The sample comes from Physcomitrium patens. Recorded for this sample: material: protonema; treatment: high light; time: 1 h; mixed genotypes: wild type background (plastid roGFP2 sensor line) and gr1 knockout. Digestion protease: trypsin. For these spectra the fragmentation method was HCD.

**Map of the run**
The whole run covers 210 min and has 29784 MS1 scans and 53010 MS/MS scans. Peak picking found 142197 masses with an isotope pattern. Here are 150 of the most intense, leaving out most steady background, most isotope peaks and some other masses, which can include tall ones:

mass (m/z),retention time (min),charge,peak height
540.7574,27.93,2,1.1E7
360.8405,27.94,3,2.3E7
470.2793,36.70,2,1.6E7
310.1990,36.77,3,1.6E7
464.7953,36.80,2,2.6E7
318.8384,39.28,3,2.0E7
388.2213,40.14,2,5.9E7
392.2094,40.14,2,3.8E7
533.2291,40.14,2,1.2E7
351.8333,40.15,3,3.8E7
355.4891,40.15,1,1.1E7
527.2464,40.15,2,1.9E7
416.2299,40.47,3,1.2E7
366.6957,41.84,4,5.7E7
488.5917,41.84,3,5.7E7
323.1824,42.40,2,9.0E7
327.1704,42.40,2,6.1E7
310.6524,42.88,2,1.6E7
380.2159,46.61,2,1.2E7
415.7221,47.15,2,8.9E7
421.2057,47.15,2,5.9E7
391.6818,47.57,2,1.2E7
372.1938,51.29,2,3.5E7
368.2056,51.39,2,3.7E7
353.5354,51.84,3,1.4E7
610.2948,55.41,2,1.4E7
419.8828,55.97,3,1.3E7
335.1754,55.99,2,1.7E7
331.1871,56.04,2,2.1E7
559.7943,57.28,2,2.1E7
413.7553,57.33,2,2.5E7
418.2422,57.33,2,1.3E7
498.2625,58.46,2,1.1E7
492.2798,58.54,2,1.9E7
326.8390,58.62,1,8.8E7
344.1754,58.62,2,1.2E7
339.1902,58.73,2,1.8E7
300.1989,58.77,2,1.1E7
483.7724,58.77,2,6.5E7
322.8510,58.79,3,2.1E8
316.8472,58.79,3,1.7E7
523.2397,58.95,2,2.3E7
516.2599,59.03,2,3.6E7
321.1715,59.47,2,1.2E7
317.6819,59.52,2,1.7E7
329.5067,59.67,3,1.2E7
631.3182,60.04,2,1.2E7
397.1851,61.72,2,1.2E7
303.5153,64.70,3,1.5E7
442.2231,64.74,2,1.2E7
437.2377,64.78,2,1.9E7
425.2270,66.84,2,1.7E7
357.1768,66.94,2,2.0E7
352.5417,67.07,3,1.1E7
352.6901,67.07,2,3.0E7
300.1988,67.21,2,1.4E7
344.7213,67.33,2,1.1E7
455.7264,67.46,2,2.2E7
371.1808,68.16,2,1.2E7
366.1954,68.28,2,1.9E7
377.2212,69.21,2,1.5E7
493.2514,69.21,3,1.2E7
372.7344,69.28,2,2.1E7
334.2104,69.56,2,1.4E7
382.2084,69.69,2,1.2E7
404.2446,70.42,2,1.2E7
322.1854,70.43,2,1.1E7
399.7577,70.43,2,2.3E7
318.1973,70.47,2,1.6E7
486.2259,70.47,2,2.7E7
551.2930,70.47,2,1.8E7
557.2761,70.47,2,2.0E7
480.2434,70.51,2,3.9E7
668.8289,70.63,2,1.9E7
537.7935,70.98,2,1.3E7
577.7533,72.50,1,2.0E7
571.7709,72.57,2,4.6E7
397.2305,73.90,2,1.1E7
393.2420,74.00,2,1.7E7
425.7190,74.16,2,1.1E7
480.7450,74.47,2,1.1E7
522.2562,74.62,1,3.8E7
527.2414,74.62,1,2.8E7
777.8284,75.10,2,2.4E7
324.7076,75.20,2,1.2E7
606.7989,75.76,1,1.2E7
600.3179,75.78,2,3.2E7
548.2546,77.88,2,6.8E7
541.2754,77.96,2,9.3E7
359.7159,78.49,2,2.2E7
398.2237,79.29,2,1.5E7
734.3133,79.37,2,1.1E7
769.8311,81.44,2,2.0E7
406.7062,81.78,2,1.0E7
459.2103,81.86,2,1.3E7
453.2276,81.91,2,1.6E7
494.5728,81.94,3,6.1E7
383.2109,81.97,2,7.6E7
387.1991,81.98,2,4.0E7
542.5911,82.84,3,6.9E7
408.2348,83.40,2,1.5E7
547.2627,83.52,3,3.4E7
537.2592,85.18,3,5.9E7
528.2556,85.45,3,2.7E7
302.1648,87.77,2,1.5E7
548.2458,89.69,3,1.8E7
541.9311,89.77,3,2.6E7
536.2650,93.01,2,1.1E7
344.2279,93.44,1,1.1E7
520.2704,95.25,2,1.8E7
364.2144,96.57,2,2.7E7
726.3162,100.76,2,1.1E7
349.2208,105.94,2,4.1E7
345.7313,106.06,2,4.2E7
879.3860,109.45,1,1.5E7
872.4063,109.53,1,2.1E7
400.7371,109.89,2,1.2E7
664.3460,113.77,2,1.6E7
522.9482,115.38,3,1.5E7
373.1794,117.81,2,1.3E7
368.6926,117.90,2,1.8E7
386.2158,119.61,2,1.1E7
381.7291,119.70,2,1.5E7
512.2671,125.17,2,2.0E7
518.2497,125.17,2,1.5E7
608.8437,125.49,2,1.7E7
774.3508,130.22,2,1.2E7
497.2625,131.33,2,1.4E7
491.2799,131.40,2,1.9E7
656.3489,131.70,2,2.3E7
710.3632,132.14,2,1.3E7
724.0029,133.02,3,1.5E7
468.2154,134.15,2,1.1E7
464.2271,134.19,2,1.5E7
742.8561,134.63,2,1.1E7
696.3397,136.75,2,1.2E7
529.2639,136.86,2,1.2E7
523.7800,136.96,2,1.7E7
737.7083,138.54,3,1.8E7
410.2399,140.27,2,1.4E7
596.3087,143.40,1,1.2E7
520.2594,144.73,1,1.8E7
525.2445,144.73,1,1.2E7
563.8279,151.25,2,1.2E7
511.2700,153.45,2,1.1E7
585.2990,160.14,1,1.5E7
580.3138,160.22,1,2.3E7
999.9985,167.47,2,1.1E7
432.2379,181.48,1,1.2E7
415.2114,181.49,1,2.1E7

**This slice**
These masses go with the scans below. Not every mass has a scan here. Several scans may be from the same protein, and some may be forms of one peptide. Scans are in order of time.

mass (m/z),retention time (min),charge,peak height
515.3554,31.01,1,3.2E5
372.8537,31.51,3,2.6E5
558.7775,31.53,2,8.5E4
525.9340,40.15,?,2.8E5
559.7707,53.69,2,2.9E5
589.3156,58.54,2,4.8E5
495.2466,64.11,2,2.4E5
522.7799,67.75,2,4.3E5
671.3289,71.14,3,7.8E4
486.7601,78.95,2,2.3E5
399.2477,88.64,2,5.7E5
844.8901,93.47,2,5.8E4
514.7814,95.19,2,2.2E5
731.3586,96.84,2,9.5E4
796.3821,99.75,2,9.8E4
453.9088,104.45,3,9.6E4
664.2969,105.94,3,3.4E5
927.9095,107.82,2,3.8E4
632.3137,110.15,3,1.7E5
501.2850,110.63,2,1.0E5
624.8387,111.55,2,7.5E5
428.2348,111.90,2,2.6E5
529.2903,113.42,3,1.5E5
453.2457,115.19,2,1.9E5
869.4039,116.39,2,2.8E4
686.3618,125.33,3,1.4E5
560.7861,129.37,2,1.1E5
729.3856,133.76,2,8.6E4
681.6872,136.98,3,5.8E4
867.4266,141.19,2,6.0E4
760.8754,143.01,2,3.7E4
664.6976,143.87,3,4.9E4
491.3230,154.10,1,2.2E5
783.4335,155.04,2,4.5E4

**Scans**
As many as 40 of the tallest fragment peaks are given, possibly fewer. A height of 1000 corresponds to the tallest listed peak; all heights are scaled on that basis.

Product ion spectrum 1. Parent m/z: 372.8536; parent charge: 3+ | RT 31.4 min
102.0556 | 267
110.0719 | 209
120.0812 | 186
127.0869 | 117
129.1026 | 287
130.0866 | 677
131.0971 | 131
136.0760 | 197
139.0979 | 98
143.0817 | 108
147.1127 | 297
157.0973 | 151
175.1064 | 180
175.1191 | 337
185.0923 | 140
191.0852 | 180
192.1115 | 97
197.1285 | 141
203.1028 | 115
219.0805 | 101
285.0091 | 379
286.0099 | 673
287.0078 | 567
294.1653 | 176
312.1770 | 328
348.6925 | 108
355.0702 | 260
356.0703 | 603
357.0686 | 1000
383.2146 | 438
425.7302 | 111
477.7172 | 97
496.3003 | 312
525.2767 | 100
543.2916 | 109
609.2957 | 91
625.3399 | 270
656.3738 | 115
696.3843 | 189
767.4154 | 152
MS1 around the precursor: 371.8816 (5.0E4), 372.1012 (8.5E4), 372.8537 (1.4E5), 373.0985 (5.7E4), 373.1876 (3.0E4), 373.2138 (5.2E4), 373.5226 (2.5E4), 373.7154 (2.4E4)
Putative peptide: TTM(+15.99)AAEIAHR, very strong, 99%
Source protein: Uncharacterized protein (LOC112292873, A9TKC4)
Ion assignments: y3+ at 383.2146; y1+ at 175.1191; y2+ at 312.1770; y4+ at 496.3003; y5+ at 625.3399; Imm-E at 102.0556; Imm-H at 110.0719; y6+ at 696.3843; a2+ at 175.1064; y2-H2O+ at 294.1653; y7+ at 767.4154; b2-H2O+ at 185.0923; b2+ at 203.1028; y6++ at 348.6925; y3++ at 192.1115

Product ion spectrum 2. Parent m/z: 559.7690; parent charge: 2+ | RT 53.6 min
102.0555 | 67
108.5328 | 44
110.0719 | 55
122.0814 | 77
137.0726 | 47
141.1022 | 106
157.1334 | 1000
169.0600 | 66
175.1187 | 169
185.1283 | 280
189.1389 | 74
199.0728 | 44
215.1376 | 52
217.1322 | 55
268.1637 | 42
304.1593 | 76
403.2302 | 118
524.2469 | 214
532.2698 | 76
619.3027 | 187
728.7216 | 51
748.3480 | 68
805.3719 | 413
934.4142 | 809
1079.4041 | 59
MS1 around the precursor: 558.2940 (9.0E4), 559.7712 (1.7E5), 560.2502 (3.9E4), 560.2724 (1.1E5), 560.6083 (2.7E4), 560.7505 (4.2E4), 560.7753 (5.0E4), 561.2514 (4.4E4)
Putative peptide: AIEGESEVER, very strong, 99%
Source protein: Uncharacterized protein (LOC112273415, A0A7I4C2T0)
Ion assignments: a2+ at 157.1334; y8+ at 934.4142; y7+ at 805.3719; b2+ at 185.1283; y9++ at 524.2469; y5+ at 619.3027; y1+ at 175.1187; y3+ at 403.2302; y4+ at 532.2698; y2+ at 304.1593; y6+ at 748.3480; Imm-E at 102.0555

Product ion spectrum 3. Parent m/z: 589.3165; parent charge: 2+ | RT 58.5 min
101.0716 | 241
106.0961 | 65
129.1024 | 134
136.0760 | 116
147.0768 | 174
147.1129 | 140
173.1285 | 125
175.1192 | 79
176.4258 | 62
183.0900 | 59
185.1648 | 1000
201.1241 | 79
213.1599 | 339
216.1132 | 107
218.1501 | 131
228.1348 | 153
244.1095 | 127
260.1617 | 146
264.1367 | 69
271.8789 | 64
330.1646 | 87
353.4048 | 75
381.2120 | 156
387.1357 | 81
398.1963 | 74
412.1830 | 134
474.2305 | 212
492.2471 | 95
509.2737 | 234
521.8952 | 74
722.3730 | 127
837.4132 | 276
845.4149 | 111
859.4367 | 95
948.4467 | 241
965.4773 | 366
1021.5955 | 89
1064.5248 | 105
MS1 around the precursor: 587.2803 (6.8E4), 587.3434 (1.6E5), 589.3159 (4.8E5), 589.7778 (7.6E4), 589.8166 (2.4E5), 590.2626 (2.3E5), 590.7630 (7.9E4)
Putative peptide: IVQDNVQYAK, very strong, 99%
Source protein: Nop domain-containing protein (LOC112288739, A0A2K1JUQ8)
Ion assignments: a2+ at 185.1648; y8+ at 965.4773; b2+ at 213.1599; y7+ at 837.4132; Imm-Q at 101.0716; y8-NH3+ at 948.4467; y4+ at 509.2737; y8-H2O++ at 474.2305; y3+ at 381.2120; internal VQ at 228.1348; y1+ at 147.1129; y1-H2O+ at 129.1024; y2+ at 218.1501; y6+ at 722.3730; Imm-Y at 136.0760; y9+ at 1064.5248; y4-NH3+ at 492.2471; y2-NH3+ at 201.1241

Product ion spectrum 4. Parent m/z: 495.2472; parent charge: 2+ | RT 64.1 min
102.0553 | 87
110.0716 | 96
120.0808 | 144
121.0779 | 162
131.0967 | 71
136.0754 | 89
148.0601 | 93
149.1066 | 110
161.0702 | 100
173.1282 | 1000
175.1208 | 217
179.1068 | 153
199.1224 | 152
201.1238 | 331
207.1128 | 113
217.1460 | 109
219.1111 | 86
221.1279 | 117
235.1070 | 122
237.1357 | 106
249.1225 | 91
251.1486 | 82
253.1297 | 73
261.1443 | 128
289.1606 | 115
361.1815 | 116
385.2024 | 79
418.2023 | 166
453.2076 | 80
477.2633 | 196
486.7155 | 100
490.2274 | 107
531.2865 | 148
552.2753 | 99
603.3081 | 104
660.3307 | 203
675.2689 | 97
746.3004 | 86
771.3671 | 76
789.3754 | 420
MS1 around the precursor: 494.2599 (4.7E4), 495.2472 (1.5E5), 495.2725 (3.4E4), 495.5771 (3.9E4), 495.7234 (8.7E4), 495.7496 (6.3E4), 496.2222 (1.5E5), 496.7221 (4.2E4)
Putative peptide: SLEEIENR, very strong, 99%
Source protein: Uncharacterized protein (LOC112273415, A0A7I4C2T0)
Ion assignments: a2+ at 173.1282; y6+ at 789.3754; b2+ at 201.1238; y1+ at 175.1208; y5+ at 660.3307; y3+ at 418.2023; y4+ at 531.2865; y2+ at 289.1606; Imm-E at 102.0553; y6-H2O+ at 771.3671

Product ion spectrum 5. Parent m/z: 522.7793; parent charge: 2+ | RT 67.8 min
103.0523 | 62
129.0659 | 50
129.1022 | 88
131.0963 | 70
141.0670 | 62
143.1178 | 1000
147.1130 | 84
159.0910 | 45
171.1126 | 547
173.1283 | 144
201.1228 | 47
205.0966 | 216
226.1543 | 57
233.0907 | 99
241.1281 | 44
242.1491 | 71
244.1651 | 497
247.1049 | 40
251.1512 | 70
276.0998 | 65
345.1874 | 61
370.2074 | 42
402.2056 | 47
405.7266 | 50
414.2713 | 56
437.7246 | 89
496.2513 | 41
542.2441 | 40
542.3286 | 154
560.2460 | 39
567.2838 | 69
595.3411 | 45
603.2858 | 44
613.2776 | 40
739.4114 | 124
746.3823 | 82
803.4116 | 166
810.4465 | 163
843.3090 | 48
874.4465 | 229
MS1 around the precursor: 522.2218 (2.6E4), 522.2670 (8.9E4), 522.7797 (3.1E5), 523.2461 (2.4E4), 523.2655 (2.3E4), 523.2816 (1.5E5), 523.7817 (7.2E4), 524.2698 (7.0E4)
Putative peptide: GIAGGM(+15.99)GAGLPK, very strong, 99%
Source protein: Large ribosomal subunit protein uL15/eL18 domain-containing protein (LOC112276144, A0A2K1IIE5)
Ion assignments: a2+ at 143.1178; b2+ at 171.1126; y2+ at 244.1651; y10+ at 874.4465; y9+ at 803.4116; y10-CH4SO+ at 810.4465; y6+ at 542.3286; y9-CH4SO+ at 739.4114; y10++ at 437.7246; y1-H2O+ at 129.1022; y1+ at 147.1130; y8+ at 746.3823; b3+ at 242.1491; b8-CH4SO+ at 567.2838; internal M(+15.99)GA at 276.0998; y7++ at 345.1874; y2-H2O+ at 226.1543; y4+ at 414.2713; internal AG at 129.0659; y10-CH4SO++ at 405.7266; y9++ at 402.2056; y9-CH4SO++ at 370.2074; b7-CH4SO+ at 496.2513; b8-H2O+ at 613.2776; b7-H2O+ at 542.2441; b7+ at 560.2460

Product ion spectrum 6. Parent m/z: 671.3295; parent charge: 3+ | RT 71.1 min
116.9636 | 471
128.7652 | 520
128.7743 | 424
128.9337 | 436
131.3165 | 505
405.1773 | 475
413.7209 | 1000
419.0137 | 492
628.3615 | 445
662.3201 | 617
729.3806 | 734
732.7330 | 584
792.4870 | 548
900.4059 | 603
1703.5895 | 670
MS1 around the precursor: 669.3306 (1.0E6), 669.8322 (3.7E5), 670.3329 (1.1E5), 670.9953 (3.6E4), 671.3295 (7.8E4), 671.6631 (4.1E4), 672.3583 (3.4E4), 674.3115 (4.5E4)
Putative peptide: KAAAAADDADAVDPPTTPGEK picked at isotope +1, weak, 60%
Source protein: valine--tRNA ligase (LOC112278015, A0A2K1L0W1), if the peptide is right
Ion assignments: y8++ at 413.7209; y7+ at 729.3806; b10+ at 900.4059

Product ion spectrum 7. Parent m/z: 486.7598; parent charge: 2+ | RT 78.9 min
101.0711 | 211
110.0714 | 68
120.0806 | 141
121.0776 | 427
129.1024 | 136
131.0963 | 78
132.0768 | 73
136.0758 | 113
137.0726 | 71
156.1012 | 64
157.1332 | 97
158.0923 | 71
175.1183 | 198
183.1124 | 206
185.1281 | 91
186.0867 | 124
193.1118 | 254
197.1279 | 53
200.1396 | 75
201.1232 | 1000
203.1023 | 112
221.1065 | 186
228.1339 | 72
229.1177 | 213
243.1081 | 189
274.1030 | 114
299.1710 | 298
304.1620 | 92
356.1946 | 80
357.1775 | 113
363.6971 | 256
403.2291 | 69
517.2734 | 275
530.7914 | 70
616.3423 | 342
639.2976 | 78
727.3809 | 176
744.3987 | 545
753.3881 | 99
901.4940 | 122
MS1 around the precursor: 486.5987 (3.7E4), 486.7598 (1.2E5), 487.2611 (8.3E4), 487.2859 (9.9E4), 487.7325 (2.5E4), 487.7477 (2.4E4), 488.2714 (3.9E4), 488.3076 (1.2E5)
Putative peptide: DIQVNVER, very strong, 99%
Source protein: Plastid ribosomal protein S16 (LOC112288211, A0A2K1JUP4)
Ion assignments: a2+ at 201.1232; y6+ at 744.3987; y5+ at 616.3423; y4+ at 517.2734; y6-H2O++ at 363.6971; b2+ at 229.1177; Imm-Q at 101.0711; y1+ at 175.1183; y6-NH3+ at 727.3809; b3+ at 357.1775; y2+ at 304.1620; internal QV-CO at 200.1396; internal QV at 228.1339; y1-NH3+ at 158.0923; y3+ at 403.2291

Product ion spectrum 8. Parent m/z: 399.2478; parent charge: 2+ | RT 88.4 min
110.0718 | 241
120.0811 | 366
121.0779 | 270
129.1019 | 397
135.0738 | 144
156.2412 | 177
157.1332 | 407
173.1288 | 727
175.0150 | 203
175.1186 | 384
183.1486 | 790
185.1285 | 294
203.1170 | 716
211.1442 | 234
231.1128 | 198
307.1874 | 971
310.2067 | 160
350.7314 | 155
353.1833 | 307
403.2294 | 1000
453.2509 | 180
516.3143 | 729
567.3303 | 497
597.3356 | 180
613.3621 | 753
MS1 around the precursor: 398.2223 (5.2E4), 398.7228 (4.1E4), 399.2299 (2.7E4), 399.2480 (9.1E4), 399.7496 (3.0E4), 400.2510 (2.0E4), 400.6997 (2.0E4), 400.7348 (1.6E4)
Putative peptide: LAPILDR, moderate, 70%
Source protein: Uncharacterized protein (LOC112287700, A0A7I4EYT0), if the peptide is right
Ion assignments: y3+ at 403.2294; y5++ at 307.1874; internal PI-CO at 183.1486; y5+ at 613.3621; y4+ at 516.3143; a2+ at 157.1332; y1+ at 175.1186; b2+ at 185.1285; internal PI at 211.1442

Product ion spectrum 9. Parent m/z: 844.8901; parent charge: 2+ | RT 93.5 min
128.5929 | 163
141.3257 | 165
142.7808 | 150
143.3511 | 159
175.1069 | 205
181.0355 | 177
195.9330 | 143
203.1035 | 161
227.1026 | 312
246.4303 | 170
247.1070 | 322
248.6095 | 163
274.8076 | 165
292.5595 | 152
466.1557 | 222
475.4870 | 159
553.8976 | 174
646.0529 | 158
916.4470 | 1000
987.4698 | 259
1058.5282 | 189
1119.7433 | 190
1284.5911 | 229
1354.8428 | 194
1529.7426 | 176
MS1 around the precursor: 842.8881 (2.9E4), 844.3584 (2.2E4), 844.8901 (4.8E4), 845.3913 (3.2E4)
Putative peptide: TTDSPEAAPEPDMTVK, strong, 90%
Source protein: Uncharacterized protein (LOC112273415, A0A7I4C2T0)
Ion assignments: y8+ at 916.4470; y9+ at 987.4698; y12+ at 1284.5911; a2+ at 175.1069; y10+ at 1058.5282; b2+ at 203.1035

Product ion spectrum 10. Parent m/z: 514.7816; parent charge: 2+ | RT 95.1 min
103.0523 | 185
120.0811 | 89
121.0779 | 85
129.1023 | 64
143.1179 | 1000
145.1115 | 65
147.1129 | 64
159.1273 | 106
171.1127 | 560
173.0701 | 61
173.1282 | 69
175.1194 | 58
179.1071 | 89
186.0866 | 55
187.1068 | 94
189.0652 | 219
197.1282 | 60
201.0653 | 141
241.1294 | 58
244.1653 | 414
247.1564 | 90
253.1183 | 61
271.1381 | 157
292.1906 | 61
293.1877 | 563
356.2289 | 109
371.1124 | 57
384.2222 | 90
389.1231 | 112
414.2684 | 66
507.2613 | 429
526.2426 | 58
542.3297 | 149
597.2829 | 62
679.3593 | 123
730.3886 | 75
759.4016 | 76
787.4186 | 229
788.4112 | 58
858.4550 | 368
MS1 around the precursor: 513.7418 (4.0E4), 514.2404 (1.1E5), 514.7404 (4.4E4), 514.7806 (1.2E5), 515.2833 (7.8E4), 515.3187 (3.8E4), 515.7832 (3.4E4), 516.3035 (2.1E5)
Against scan 5, the neutral mass is about 16.00 Da lighter. The peaks in common include that scan's b2+, y1+, y2+, y4+ and y6+. Moved by the same mass: that scan's y8+ to 730.3886, y9+ to 787.4186, y10+ to 858.4550.
Putative peptide: GIAGGMGAGLPK, very strong, 99%
Source protein: Large ribosomal subunit protein uL15/eL18 domain-containing protein (LOC112276144, A0A2K1IIE5)
Ion assignments: a2+ at 143.1179; b2+ at 171.1127; y2+ at 244.1653; y10+ at 858.4550; y9+ at 787.4186; y6+ at 542.3297; y8+ at 730.3886; y4+ at 414.2684; y1-H2O+ at 129.1023; y1+ at 147.1129; b8-H2O+ at 597.2829; b7-H2O+ at 526.2426; internal AGG at 186.0866

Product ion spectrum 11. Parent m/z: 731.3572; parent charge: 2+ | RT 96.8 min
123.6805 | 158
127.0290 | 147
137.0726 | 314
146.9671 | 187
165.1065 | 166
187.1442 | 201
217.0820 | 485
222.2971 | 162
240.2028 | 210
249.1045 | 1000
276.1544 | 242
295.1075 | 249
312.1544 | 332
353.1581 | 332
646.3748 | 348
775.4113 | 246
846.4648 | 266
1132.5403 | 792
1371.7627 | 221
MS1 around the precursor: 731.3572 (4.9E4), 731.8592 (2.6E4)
Putative peptide: DTIGDNAEGTIVEK, strong, 90%
Source protein: Uncharacterized protein (LOC112273415, A0A7I4C2T0)
Ion assignments: y11+ at 1132.5403; b2+ at 217.0820; y6+ at 646.3748; b3-H2O+ at 312.1544; y8+ at 846.4648; y7+ at 775.4113; y2+ at 276.1544

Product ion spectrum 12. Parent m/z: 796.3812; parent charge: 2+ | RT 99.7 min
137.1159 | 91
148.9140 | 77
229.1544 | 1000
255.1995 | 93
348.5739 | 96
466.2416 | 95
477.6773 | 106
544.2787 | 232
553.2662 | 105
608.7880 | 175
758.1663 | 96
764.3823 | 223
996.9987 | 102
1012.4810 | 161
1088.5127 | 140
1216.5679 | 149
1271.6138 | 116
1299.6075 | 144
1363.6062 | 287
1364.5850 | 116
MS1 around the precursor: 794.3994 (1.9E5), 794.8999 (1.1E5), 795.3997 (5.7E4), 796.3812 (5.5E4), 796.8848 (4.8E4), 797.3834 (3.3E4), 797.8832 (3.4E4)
Putative peptide: SGSGVRPGFEGGQM(+15.99)PL, strong, 90%
Source protein: Large ribosomal subunit protein uL15/eL18 domain-containing protein (LOC112276144, A0A2K1IIE5)
Ion assignments: y2+ at 229.1544; b14+ at 1363.6062; b6+ at 544.2787; p-CH4SO++ at 764.3823; b13++ at 608.7880; b13+ at 1216.5679; b14-CH4SO+ at 1299.6075; b12+ at 1088.5127

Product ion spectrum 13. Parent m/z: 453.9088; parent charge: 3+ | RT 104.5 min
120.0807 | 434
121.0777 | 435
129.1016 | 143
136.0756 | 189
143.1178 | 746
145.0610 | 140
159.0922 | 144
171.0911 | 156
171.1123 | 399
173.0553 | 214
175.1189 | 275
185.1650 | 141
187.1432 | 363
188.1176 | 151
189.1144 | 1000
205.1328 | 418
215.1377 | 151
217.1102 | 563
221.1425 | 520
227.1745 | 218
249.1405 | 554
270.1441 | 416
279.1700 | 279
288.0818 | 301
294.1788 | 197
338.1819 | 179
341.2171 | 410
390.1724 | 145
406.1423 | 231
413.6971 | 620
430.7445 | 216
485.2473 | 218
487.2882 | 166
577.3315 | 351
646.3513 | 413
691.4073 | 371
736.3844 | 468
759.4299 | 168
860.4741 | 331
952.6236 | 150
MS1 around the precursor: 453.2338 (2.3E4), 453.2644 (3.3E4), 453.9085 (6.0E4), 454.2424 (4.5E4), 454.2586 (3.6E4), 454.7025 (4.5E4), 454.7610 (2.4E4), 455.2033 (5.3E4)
Putative peptide: DGDVITIDVEKR, very strong, 99%
Source protein: dihydroxy-acid dehydratase (LOC112288744, A0A2K1JV99)
Ion assignments: y5+ at 646.3513; y7+ at 860.4741; b3+ at 288.0818; y1+ at 175.1189; y7++ at 430.7445; b2+ at 173.0553; y6+ at 759.4299; y8++ at 487.2882; a2+ at 145.0610

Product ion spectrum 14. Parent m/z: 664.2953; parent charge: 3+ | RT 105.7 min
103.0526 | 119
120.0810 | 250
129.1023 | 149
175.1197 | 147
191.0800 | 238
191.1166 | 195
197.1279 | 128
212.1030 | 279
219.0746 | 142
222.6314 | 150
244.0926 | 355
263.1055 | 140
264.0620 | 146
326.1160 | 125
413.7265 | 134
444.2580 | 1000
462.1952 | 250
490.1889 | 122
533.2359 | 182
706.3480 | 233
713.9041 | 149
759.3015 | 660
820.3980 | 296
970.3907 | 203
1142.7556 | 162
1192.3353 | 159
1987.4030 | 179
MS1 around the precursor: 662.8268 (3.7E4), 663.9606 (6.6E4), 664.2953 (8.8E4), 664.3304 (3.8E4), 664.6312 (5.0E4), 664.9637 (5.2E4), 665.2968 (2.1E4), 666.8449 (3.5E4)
Putative peptide: VPEGC(+57.02)TDPNAENFDPTAR picked at isotope +1, strong, 90%
Source protein: Ribulose bisphosphate carboxylase/oxygenase activase, chloroplastic (LOC112290569, A9RES5)
Ion assignments: y4+ at 444.2580; b7+ at 759.3015; internal EN at 244.0926; y7+ at 820.3980; internal PN at 212.1030; internal AENF at 462.1952; Imm-F at 120.0810; y6+ at 706.3480; b9+ at 970.3907; y4++ at 222.6314; y1+ at 175.1197; b2+ at 197.1279

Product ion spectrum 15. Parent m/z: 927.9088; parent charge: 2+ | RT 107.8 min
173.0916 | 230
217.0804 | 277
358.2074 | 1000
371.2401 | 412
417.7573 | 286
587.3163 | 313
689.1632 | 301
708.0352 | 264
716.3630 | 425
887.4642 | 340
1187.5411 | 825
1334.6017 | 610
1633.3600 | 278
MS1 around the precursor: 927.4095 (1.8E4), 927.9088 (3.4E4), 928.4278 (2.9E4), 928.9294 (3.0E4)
Putative peptide: SSESEFGDEAVESEPVR picked at isotope +1, strong, 90%
Source protein: Uncharacterized protein (LOC112273415, A0A7I4C2T0)
Ion assignments: y11+ at 1187.5411; y12+ at 1334.6017; y6+ at 716.3630; y3+ at 371.2401; y5+ at 587.3163; internal SE at 217.0804

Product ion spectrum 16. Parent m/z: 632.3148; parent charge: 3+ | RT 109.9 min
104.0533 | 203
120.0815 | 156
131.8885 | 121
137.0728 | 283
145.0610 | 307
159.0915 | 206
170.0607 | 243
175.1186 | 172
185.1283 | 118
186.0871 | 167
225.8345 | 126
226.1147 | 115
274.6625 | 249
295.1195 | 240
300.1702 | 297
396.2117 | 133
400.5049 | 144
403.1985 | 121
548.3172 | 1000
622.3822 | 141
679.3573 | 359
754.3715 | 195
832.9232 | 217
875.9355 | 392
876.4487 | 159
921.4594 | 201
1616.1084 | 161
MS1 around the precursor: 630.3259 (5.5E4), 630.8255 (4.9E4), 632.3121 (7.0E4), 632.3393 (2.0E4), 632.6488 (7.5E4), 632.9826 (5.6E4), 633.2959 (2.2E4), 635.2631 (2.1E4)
Putative peptide: SGSGVRPGFEGGQMPLYR, strong, 90%
Source protein: Large ribosomal subunit protein uL15/eL18 domain-containing protein (LOC112276144, A0A2K1IIE5)
Ion assignments: y4+ at 548.3172; y16++ at 875.9355; y5+ at 679.3573; b2+ at 145.0610; y4++ at 274.6625; Imm-M at 104.0533; y8+ at 921.4594; y13++ at 754.3715; y1+ at 175.1186; internal GQ at 186.0871; Imm-F at 120.0815

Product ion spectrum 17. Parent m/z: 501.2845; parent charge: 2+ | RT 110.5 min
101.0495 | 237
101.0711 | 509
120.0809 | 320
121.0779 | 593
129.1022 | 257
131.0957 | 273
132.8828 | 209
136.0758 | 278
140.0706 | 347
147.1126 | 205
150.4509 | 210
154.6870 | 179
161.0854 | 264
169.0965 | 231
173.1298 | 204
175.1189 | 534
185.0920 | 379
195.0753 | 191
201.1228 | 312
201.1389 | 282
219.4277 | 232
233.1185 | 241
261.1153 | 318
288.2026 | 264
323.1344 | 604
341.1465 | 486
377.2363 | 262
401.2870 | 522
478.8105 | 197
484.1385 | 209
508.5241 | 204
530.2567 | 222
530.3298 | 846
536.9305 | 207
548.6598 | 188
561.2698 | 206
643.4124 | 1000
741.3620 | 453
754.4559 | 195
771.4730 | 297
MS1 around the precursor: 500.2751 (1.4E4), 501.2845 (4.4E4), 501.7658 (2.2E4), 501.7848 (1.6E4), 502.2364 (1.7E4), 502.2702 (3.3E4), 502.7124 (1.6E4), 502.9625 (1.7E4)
Putative peptide: ETQLELLR, very strong, 99%
Source protein: GH3-like protein (PpGH3L1, Q948Q3)
Ion assignments: y5+ at 643.4124; y4+ at 530.3298; y1+ at 175.1189; y3+ at 401.2870; Imm-Q at 101.0711; b3-H2O+ at 341.1465; y6+ at 771.4730; y2+ at 288.2026; y6-H2O++ at 377.2363

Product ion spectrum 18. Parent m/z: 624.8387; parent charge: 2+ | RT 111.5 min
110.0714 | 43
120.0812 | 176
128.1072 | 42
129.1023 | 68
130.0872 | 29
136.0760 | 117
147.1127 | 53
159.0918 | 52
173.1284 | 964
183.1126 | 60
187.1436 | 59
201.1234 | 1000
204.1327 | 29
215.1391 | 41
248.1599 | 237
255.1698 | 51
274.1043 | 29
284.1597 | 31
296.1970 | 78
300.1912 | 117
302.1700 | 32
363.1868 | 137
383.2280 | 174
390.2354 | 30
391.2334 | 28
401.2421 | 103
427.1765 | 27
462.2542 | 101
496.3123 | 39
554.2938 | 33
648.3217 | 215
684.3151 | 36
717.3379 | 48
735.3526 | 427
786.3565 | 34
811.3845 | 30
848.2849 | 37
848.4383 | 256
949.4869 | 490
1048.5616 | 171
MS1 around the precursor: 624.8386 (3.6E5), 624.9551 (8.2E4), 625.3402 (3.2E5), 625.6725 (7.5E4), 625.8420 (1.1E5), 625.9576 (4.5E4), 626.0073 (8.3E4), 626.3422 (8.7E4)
Putative peptide: SLVTLSGEVDTK, very strong, 99%
Source protein: Uncharacterized protein (LOC112292873, A9TKC4)
Ion assignments: b2+ at 201.1234; a2+ at 173.1284; y9+ at 949.4869; y7+ at 735.3526; y8+ at 848.4383; y2+ at 248.1599; y6+ at 648.3217; b4-H2O+ at 383.2280; y10+ at 1048.5616; y3+ at 363.1868; b3+ at 300.1912; b4+ at 401.2421; y4+ at 462.2542; y1-H2O+ at 129.1023; b2-H2O+ at 183.1126; internal TL-CO at 187.1436; y1+ at 147.1127; y7-H2O+ at 717.3379; internal TL at 215.1391; b5-H2O+ at 496.3123; internal TLS at 302.1700; internal TLS-H2O at 284.1597; internal SGE at 274.1043; y1-NH3+ at 130.0872

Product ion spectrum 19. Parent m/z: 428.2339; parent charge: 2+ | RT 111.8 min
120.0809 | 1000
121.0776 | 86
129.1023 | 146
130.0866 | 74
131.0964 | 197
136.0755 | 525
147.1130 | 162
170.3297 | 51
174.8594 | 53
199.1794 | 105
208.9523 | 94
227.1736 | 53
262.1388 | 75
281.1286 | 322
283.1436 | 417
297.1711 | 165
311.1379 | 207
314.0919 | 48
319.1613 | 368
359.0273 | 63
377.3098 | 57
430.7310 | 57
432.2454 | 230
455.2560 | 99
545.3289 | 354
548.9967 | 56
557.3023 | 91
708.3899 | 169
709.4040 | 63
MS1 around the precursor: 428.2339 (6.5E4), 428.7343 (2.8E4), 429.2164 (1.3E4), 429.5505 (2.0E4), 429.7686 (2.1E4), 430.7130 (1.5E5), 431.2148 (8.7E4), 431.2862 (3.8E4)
Putative peptide: FYIIGDK, very strong, 99%
Source protein: Uncharacterized protein (LOC112287700, A0A7I4EYT0)
Ion assignments: Imm-F at 120.0809; Imm-Y at 136.0755; a2+ at 283.1436; y3+ at 319.1613; y5+ at 545.3289; y4+ at 432.2454; b2+ at 311.1379; y6+ at 708.3899; y1+ at 147.1130; y1-H2O+ at 129.1023; internal II-CO at 199.1794; y2+ at 262.1388; y1-NH3+ at 130.0866; internal II at 227.1736

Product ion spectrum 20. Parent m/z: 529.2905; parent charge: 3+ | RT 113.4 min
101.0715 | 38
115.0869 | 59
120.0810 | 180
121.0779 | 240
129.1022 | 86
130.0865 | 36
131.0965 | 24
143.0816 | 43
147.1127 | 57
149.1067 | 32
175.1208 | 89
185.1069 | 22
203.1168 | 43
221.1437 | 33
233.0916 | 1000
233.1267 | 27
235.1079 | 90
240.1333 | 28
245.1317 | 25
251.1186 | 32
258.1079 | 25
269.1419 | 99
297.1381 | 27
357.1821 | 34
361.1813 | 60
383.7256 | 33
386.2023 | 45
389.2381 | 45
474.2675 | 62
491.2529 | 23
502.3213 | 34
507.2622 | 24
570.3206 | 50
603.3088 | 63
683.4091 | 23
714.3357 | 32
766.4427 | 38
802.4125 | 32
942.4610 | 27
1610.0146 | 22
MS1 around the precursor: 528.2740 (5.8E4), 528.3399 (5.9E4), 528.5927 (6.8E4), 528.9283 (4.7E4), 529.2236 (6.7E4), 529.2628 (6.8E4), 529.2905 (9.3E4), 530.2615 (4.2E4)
Putative peptide: KINVDLTAQELADR, very strong, 99%
Source protein: dihydroxy-acid dehydratase (LOC112288744, A0A2K1JV99)
Ion assignments: y1+ at 175.1208; y5+ at 603.3088; y4+ at 474.2675; y3+ at 361.1813; b5+ at 570.3206; b7-H2O+ at 766.4427; Imm-Q at 101.0715; y6-H2O++ at 357.1821; b7-H2O++ at 383.7256; y6-NH3+ at 714.3357; y7+ at 802.4125; b6+ at 683.4091

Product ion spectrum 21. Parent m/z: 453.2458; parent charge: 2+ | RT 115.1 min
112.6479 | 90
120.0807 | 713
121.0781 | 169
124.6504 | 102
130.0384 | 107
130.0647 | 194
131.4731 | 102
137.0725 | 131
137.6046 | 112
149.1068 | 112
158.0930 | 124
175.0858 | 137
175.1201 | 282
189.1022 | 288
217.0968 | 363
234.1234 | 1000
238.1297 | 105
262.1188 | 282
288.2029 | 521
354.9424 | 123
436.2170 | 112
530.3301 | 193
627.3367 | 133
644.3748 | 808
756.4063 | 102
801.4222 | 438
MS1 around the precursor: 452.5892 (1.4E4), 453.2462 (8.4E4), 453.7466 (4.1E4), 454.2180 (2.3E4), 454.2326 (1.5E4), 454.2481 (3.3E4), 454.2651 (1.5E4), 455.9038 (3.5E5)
Putative peptide: NFNLELR, strong, 95%
Source protein: Uncharacterized protein (LOC112273415, A0A7I4C2T0)
Ion assignments: a2+ at 234.1234; y5+ at 644.3748; Imm-F at 120.0807; y2+ at 288.2029; y1+ at 175.1201; b2+ at 262.1188; y4+ at 530.3301; y1-NH3+ at 158.0930

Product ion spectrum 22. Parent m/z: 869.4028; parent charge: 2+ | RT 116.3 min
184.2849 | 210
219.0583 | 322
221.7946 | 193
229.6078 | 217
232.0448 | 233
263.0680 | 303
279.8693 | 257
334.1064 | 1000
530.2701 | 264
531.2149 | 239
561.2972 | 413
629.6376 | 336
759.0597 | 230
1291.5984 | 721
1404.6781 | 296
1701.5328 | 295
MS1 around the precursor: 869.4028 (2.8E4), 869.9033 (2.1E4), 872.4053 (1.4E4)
Putative peptide: M(+15.99)DALGEGSEASIGIESR, strong, 90%
Source protein: Nop domain-containing protein (LOC112288739, A0A2K1JUQ8)
Ion assignments: b3+ at 334.1064; y13+ at 1291.5984; y5+ at 561.2972; b2+ at 263.0680; y14+ at 1404.6781

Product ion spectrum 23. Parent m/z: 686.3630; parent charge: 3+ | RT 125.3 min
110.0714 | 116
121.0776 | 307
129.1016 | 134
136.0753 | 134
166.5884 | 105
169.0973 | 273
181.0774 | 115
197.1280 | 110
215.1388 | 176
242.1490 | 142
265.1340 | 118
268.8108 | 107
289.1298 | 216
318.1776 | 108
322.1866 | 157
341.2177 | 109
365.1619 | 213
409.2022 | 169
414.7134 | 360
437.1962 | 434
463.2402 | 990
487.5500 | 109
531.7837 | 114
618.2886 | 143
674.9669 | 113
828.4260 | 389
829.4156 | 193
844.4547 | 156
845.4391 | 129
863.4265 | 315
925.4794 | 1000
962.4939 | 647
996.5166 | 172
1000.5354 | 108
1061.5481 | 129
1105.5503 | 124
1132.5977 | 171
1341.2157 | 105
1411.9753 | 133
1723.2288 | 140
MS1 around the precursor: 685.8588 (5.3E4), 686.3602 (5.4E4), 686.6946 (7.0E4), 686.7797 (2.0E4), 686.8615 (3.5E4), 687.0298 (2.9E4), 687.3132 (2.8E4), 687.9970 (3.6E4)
Putative peptide: AIHPIDSEVVAPPLGEQER, strong, 90%
Source protein: Uncharacterized protein (LOC112273415, A0A7I4C2T0)
Ion assignments: y8+ at 925.4794; y8++ at 463.2402; b9+ at 962.4939; y7+ at 828.4260; y7++ at 414.7134; b8+ at 863.4265; internal AP at 169.0973; y9+ at 996.5166; b11+ at 1132.5977; b3+ at 322.1866; y5+ at 618.2886; Imm-H at 110.0714

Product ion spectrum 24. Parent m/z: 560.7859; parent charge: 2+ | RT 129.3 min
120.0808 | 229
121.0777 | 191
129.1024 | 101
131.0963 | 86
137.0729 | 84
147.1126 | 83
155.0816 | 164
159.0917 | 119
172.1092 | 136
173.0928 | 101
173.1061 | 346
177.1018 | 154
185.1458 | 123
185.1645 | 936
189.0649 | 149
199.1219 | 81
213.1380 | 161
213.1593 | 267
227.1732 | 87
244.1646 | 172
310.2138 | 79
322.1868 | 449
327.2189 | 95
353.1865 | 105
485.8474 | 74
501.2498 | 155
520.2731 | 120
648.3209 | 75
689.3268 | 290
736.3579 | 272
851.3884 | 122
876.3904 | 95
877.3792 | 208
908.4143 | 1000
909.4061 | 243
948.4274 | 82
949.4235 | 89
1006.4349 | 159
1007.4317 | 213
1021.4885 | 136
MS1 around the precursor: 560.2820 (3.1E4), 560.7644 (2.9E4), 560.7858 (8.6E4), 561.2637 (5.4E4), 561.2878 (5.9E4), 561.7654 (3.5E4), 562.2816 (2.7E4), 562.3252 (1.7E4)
Putative peptide: VLGDGELDFR, very strong, 99%
Source protein: a variant or close relative of Large ribosomal subunit protein uL15/eL18 domain-containing protein (LOC112276144, A0A2K1IIE5)
Ion assignments: y8+ at 908.4143; a2+ at 185.1645; y2+ at 322.1868; y6+ at 736.3579; b2+ at 213.1593; Imm-F at 120.0808; y9+ at 1021.4885; y7+ at 851.3884

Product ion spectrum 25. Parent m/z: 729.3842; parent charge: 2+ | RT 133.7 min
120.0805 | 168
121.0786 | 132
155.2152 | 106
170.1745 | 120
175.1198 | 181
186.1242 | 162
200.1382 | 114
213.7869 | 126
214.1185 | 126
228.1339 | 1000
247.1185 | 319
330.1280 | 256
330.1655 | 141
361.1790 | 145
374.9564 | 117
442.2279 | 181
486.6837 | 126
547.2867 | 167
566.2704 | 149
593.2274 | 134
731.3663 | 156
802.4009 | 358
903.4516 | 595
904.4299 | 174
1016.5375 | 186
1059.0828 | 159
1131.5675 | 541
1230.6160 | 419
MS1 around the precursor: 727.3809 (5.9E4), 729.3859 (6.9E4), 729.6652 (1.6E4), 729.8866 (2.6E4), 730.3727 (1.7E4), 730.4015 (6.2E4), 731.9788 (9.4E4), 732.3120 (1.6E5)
Against scan 20, this peptide measures about 128.10 Da lighter. Recurring here: that scan's y1+, y3+ and y7+. Moved by the same mass: that scan's b5+ to 442.2279 (b4+ here).
Putative peptide: INVDLTAQELADR, very strong, 99%
Source protein: dihydroxy-acid dehydratase (LOC112288744, A0A2K1JV99)
Ion assignments: b2+ at 228.1339; y8+ at 903.4516; y10+ at 1131.5675; y11+ at 1230.6160; y7+ at 802.4009; y9+ at 1016.5375; y1+ at 175.1198; b4+ at 442.2279; internal NV-CO at 186.1242; y6+ at 731.3663; y3+ at 361.1790; internal DLT at 330.1655; internal NV at 214.1185; a2+ at 200.1382

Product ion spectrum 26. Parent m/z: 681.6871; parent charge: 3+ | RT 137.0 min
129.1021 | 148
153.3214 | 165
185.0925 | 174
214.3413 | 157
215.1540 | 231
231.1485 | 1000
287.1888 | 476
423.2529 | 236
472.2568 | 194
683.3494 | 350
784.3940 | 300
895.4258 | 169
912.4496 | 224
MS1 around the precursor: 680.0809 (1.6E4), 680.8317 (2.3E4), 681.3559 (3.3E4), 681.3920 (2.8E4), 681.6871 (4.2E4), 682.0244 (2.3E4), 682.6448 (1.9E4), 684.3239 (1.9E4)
Putative peptide: ATDEIVSVTTIQTPNPAER picked at isotope +1, weak, 60%
Source protein: Uncharacterized protein (LOC112287700, A0A7I4EYT0), if the peptide is right
Ion assignments: y6+ at 683.3494; y7+ at 784.3940; y8+ at 912.4496; y4+ at 472.2568; y8-NH3+ at 895.4258

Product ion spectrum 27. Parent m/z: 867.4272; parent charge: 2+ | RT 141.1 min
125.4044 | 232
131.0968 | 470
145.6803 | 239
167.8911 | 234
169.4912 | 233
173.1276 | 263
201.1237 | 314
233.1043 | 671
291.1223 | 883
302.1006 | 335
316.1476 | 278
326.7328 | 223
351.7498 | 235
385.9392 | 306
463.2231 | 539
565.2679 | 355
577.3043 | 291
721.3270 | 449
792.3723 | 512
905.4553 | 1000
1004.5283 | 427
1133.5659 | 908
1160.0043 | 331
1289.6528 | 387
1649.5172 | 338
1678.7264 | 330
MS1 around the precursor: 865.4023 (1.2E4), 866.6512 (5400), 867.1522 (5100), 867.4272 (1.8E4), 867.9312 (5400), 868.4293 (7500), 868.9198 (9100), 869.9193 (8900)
Putative peptide: VTDEGVEVLASEVDGSK, very strong, 99%
Source protein: Strictosidine synthase conserved region domain-containing protein (LOC112288908, A0A2K1JUG4)
Ion assignments: y9+ at 905.4553; y11+ at 1133.5659; y8+ at 792.3723; y7+ at 721.3270; y10+ at 1004.5283; y13+ at 1289.6528; b2+ at 201.1237; b3+ at 316.1476; a2+ at 173.1276

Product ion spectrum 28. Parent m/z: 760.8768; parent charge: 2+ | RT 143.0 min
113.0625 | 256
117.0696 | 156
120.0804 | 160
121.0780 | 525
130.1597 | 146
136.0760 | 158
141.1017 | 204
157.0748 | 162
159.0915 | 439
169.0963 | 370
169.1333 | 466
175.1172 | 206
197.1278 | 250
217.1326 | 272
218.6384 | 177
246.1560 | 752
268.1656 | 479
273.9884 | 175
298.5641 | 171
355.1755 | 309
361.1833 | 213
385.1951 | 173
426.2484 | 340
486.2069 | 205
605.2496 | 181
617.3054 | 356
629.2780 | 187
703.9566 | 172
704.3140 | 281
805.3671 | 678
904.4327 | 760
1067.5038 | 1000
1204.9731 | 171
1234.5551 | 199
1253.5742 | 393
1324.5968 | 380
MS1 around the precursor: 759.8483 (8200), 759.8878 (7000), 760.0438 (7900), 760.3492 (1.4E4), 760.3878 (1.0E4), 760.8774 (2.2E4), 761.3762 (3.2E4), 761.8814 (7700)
Putative peptide: VPAWYVTVEDDAR, very strong, 99%
Source protein: valine--tRNA ligase (LOC112278015, A0A2K1L0W1)
Ion assignments: y9+ at 1067.5038; y8+ at 904.4327; y2+ at 246.1560; y7+ at 805.3671; b3+ at 268.1656; a2+ at 169.1333; Imm-W at 159.0915; y10+ at 1253.5742; y11+ at 1324.5968; internal PA at 169.0963; b5+ at 617.3054; internal PAW at 355.1755; y6+ at 704.3140; b2+ at 197.1278; y3+ at 361.1833; y1+ at 175.1172; internal PA-CO at 141.1017; y5+ at 605.2496; Imm-Y at 136.0760

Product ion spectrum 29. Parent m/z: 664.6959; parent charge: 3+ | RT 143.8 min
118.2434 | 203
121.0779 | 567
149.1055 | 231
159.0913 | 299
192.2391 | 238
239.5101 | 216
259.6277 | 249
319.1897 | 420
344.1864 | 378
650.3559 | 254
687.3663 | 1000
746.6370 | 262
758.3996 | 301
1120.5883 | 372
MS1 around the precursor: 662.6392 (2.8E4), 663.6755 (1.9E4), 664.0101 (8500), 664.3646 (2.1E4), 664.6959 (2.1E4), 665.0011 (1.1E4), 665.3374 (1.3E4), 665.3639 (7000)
Putative peptide: TGHLQILWGNLAPEGSVAK picked at isotope +1, weak, 60%
Source protein: dihydroxy-acid dehydratase (LOC112288744, A0A2K1JV99), if the peptide is right
Ion assignments: y7+ at 687.3663; y7++ at 344.1864; b10+ at 1120.5883; y8+ at 758.3996; Imm-W at 159.0913; b6+ at 650.3559

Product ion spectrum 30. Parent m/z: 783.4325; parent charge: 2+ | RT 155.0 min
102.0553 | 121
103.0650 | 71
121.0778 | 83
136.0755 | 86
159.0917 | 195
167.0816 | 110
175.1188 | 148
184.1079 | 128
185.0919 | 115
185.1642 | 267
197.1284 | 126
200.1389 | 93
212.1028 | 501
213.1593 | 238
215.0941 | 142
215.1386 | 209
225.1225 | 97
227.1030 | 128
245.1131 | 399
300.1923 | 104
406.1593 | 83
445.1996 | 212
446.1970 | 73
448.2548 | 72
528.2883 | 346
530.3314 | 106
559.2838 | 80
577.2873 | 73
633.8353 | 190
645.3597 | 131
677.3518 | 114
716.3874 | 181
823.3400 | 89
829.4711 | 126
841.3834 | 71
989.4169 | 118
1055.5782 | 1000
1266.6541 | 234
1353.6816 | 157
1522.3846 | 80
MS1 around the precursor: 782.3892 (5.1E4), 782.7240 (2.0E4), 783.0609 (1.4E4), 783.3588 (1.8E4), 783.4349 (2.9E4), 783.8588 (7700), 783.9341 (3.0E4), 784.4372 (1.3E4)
Putative peptide: VLSPNPELADLIER, very strong, 99%
Source protein: GH3-like protein (PpGH3L1, Q948Q3)
Ion assignments: y9+ at 1055.5782; internal PN at 212.1028; y9++ at 528.2883; a2+ at 185.1642; b2+ at 213.1593; y11+ at 1266.6541; y11++ at 633.8353; y6+ at 716.3874; y12+ at 1353.6816; y1+ at 175.1188; y5+ at 645.3597; internal PN-CO at 184.1079; internal PE at 227.1030; y7+ at 829.4711; Imm-E at 102.0553; internal SP at 185.0919; y12++ at 677.3518; internal SP-H2O at 167.0816; y4+ at 530.3314; b3+ at 300.1923

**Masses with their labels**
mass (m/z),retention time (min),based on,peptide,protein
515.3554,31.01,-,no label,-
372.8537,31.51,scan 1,TTM(+15.99)AAEIAHR,Uncharacterized protein (A9TKC4)
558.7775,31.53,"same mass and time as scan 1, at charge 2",TTM(+15.99)AAEIAHR,Uncharacterized protein (A9TKC4)
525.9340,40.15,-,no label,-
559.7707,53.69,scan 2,AIEGESEVER,Uncharacterized protein (A0A7I4C2T0)
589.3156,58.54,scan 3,IVQDNVQYAK,Nop domain-containing protein (A0A2K1JUQ8)
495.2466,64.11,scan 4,SLEEIENR,Uncharacterized protein (A0A7I4C2T0)
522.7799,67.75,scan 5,GIAGGM(+15.99)GAGLPK,Large ribosomal subunit protein uL15/eL18 domain-containing protein (A0A2K1IIE5)
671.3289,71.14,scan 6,KAAAAADDADAVDPPTTPGEK picked at isotope +1 (uncertain),"valine--tRNA ligase (A0A2K1L0W1), if the peptide is right"
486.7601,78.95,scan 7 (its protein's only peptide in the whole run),DIQVNVER,Plastid ribosomal protein S16 (A0A2K1JUP4) (rests on one peptide)
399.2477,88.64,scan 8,LAPILDR (uncertain),"Uncharacterized protein (A0A7I4EYT0), if the peptide is right"
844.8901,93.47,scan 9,TTDSPEAAPEPDMTVK,Uncharacterized protein (A0A7I4C2T0)
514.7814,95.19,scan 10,GIAGGMGAGLPK,Large ribosomal subunit protein uL15/eL18 domain-containing protein (A0A2K1IIE5)
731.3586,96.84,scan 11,DTIGDNAEGTIVEK,Uncharacterized protein (A0A7I4C2T0)
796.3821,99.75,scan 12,SGSGVRPGFEGGQM(+15.99)PL,Large ribosomal subunit protein uL15/eL18 domain-containing protein (A0A2K1IIE5)
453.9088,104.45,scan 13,DGDVITIDVEKR,dihydroxy-acid dehydratase (A0A2K1JV99)
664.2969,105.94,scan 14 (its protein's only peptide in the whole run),VPEGC(+57.02)TDPNAENFDPTAR picked at isotope +1,"Ribulose bisphosphate carboxylase/oxygenase activase, chloroplastic (A9RES5) (rests on one peptide)"
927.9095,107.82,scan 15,SSESEFGDEAVESEPVR picked at isotope +1,Uncharacterized protein (A0A7I4C2T0)
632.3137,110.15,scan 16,SGSGVRPGFEGGQMPLYR,Large ribosomal subunit protein uL15/eL18 domain-containing protein (A0A2K1IIE5)
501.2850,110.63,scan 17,ETQLELLR,PpGH3L1
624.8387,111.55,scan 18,SLVTLSGEVDTK,Uncharacterized protein (A9TKC4)
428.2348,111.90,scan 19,FYIIGDK,Uncharacterized protein (A0A7I4EYT0)
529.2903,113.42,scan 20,KINVDLTAQELADR,dihydroxy-acid dehydratase (A0A2K1JV99)
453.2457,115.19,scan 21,NFNLELR,Uncharacterized protein (A0A7I4C2T0)
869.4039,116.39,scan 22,M(+15.99)DALGEGSEASIGIESR,Nop domain-containing protein (A0A2K1JUQ8)
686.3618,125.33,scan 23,AIHPIDSEVVAPPLGEQER,Uncharacterized protein (A0A7I4C2T0)
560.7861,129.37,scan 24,VLGDGELDFR,a variant or close relative of Large ribosomal subunit protein uL15/eL18 domain-containing protein (A0A2K1IIE5)
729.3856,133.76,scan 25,INVDLTAQELADR,dihydroxy-acid dehydratase (A0A2K1JV99)
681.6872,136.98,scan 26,ATDEIVSVTTIQTPNPAER picked at isotope +1 (uncertain),"Uncharacterized protein (A0A7I4EYT0), if the peptide is right"
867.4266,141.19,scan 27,VTDEGVEVLASEVDGSK,Strictosidine synthase conserved region domain-containing protein (A0A2K1JUG4)
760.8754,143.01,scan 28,VPAWYVTVEDDAR,valine--tRNA ligase (A0A2K1L0W1)
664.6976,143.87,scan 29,TGHLQILWGNLAPEGSVAK picked at isotope +1 (uncertain),"dihydroxy-acid dehydratase (A0A2K1JV99), if the peptide is right"
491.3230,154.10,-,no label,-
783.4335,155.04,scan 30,VLSPNPELADLIER,PpGH3L1

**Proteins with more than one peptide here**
- Scans 1 and 18: 2 peptides of Uncharacterized protein (LOC112292873, A9TKC4). These scans cover residues 196-205 and 249-260 of its 276 residues.
- Scans 2, 4, 9, 11, 15, 21 and 23: 7 peptides of Uncharacterized protein (LOC112273415, A0A7I4C2T0). These scans cover residues 213-220, 340-356, 680-689, 746-759, 846-864, 1047-1062 and 1661-1667 of its 2034 residues.
- Scans 3 and 22: 2 peptides of Nop domain-containing protein (LOC112288739, A0A2K1JUQ8). These scans cover residues 195-204 and 370-386 of its 592 residues.
- Scans 5, 10, 12, 16 and 24: 4 peptides of Large ribosomal subunit protein uL15/eL18 domain-containing protein (LOC112276144, A0A2K1IIE5) or of its close relatives.
- Scans 13, 20 and 25: 3 peptides of dihydroxy-acid dehydratase (LOC112288744, A0A2K1JV99). These scans cover residues 583-608 of its 642 residues. Scan 29 may belong here too.
- Scans 17 and 30: 2 peptides of GH3-like protein (PpGH3L1, Q948Q3). These scans cover residues 32-39 and 271-284 of its 599 residues.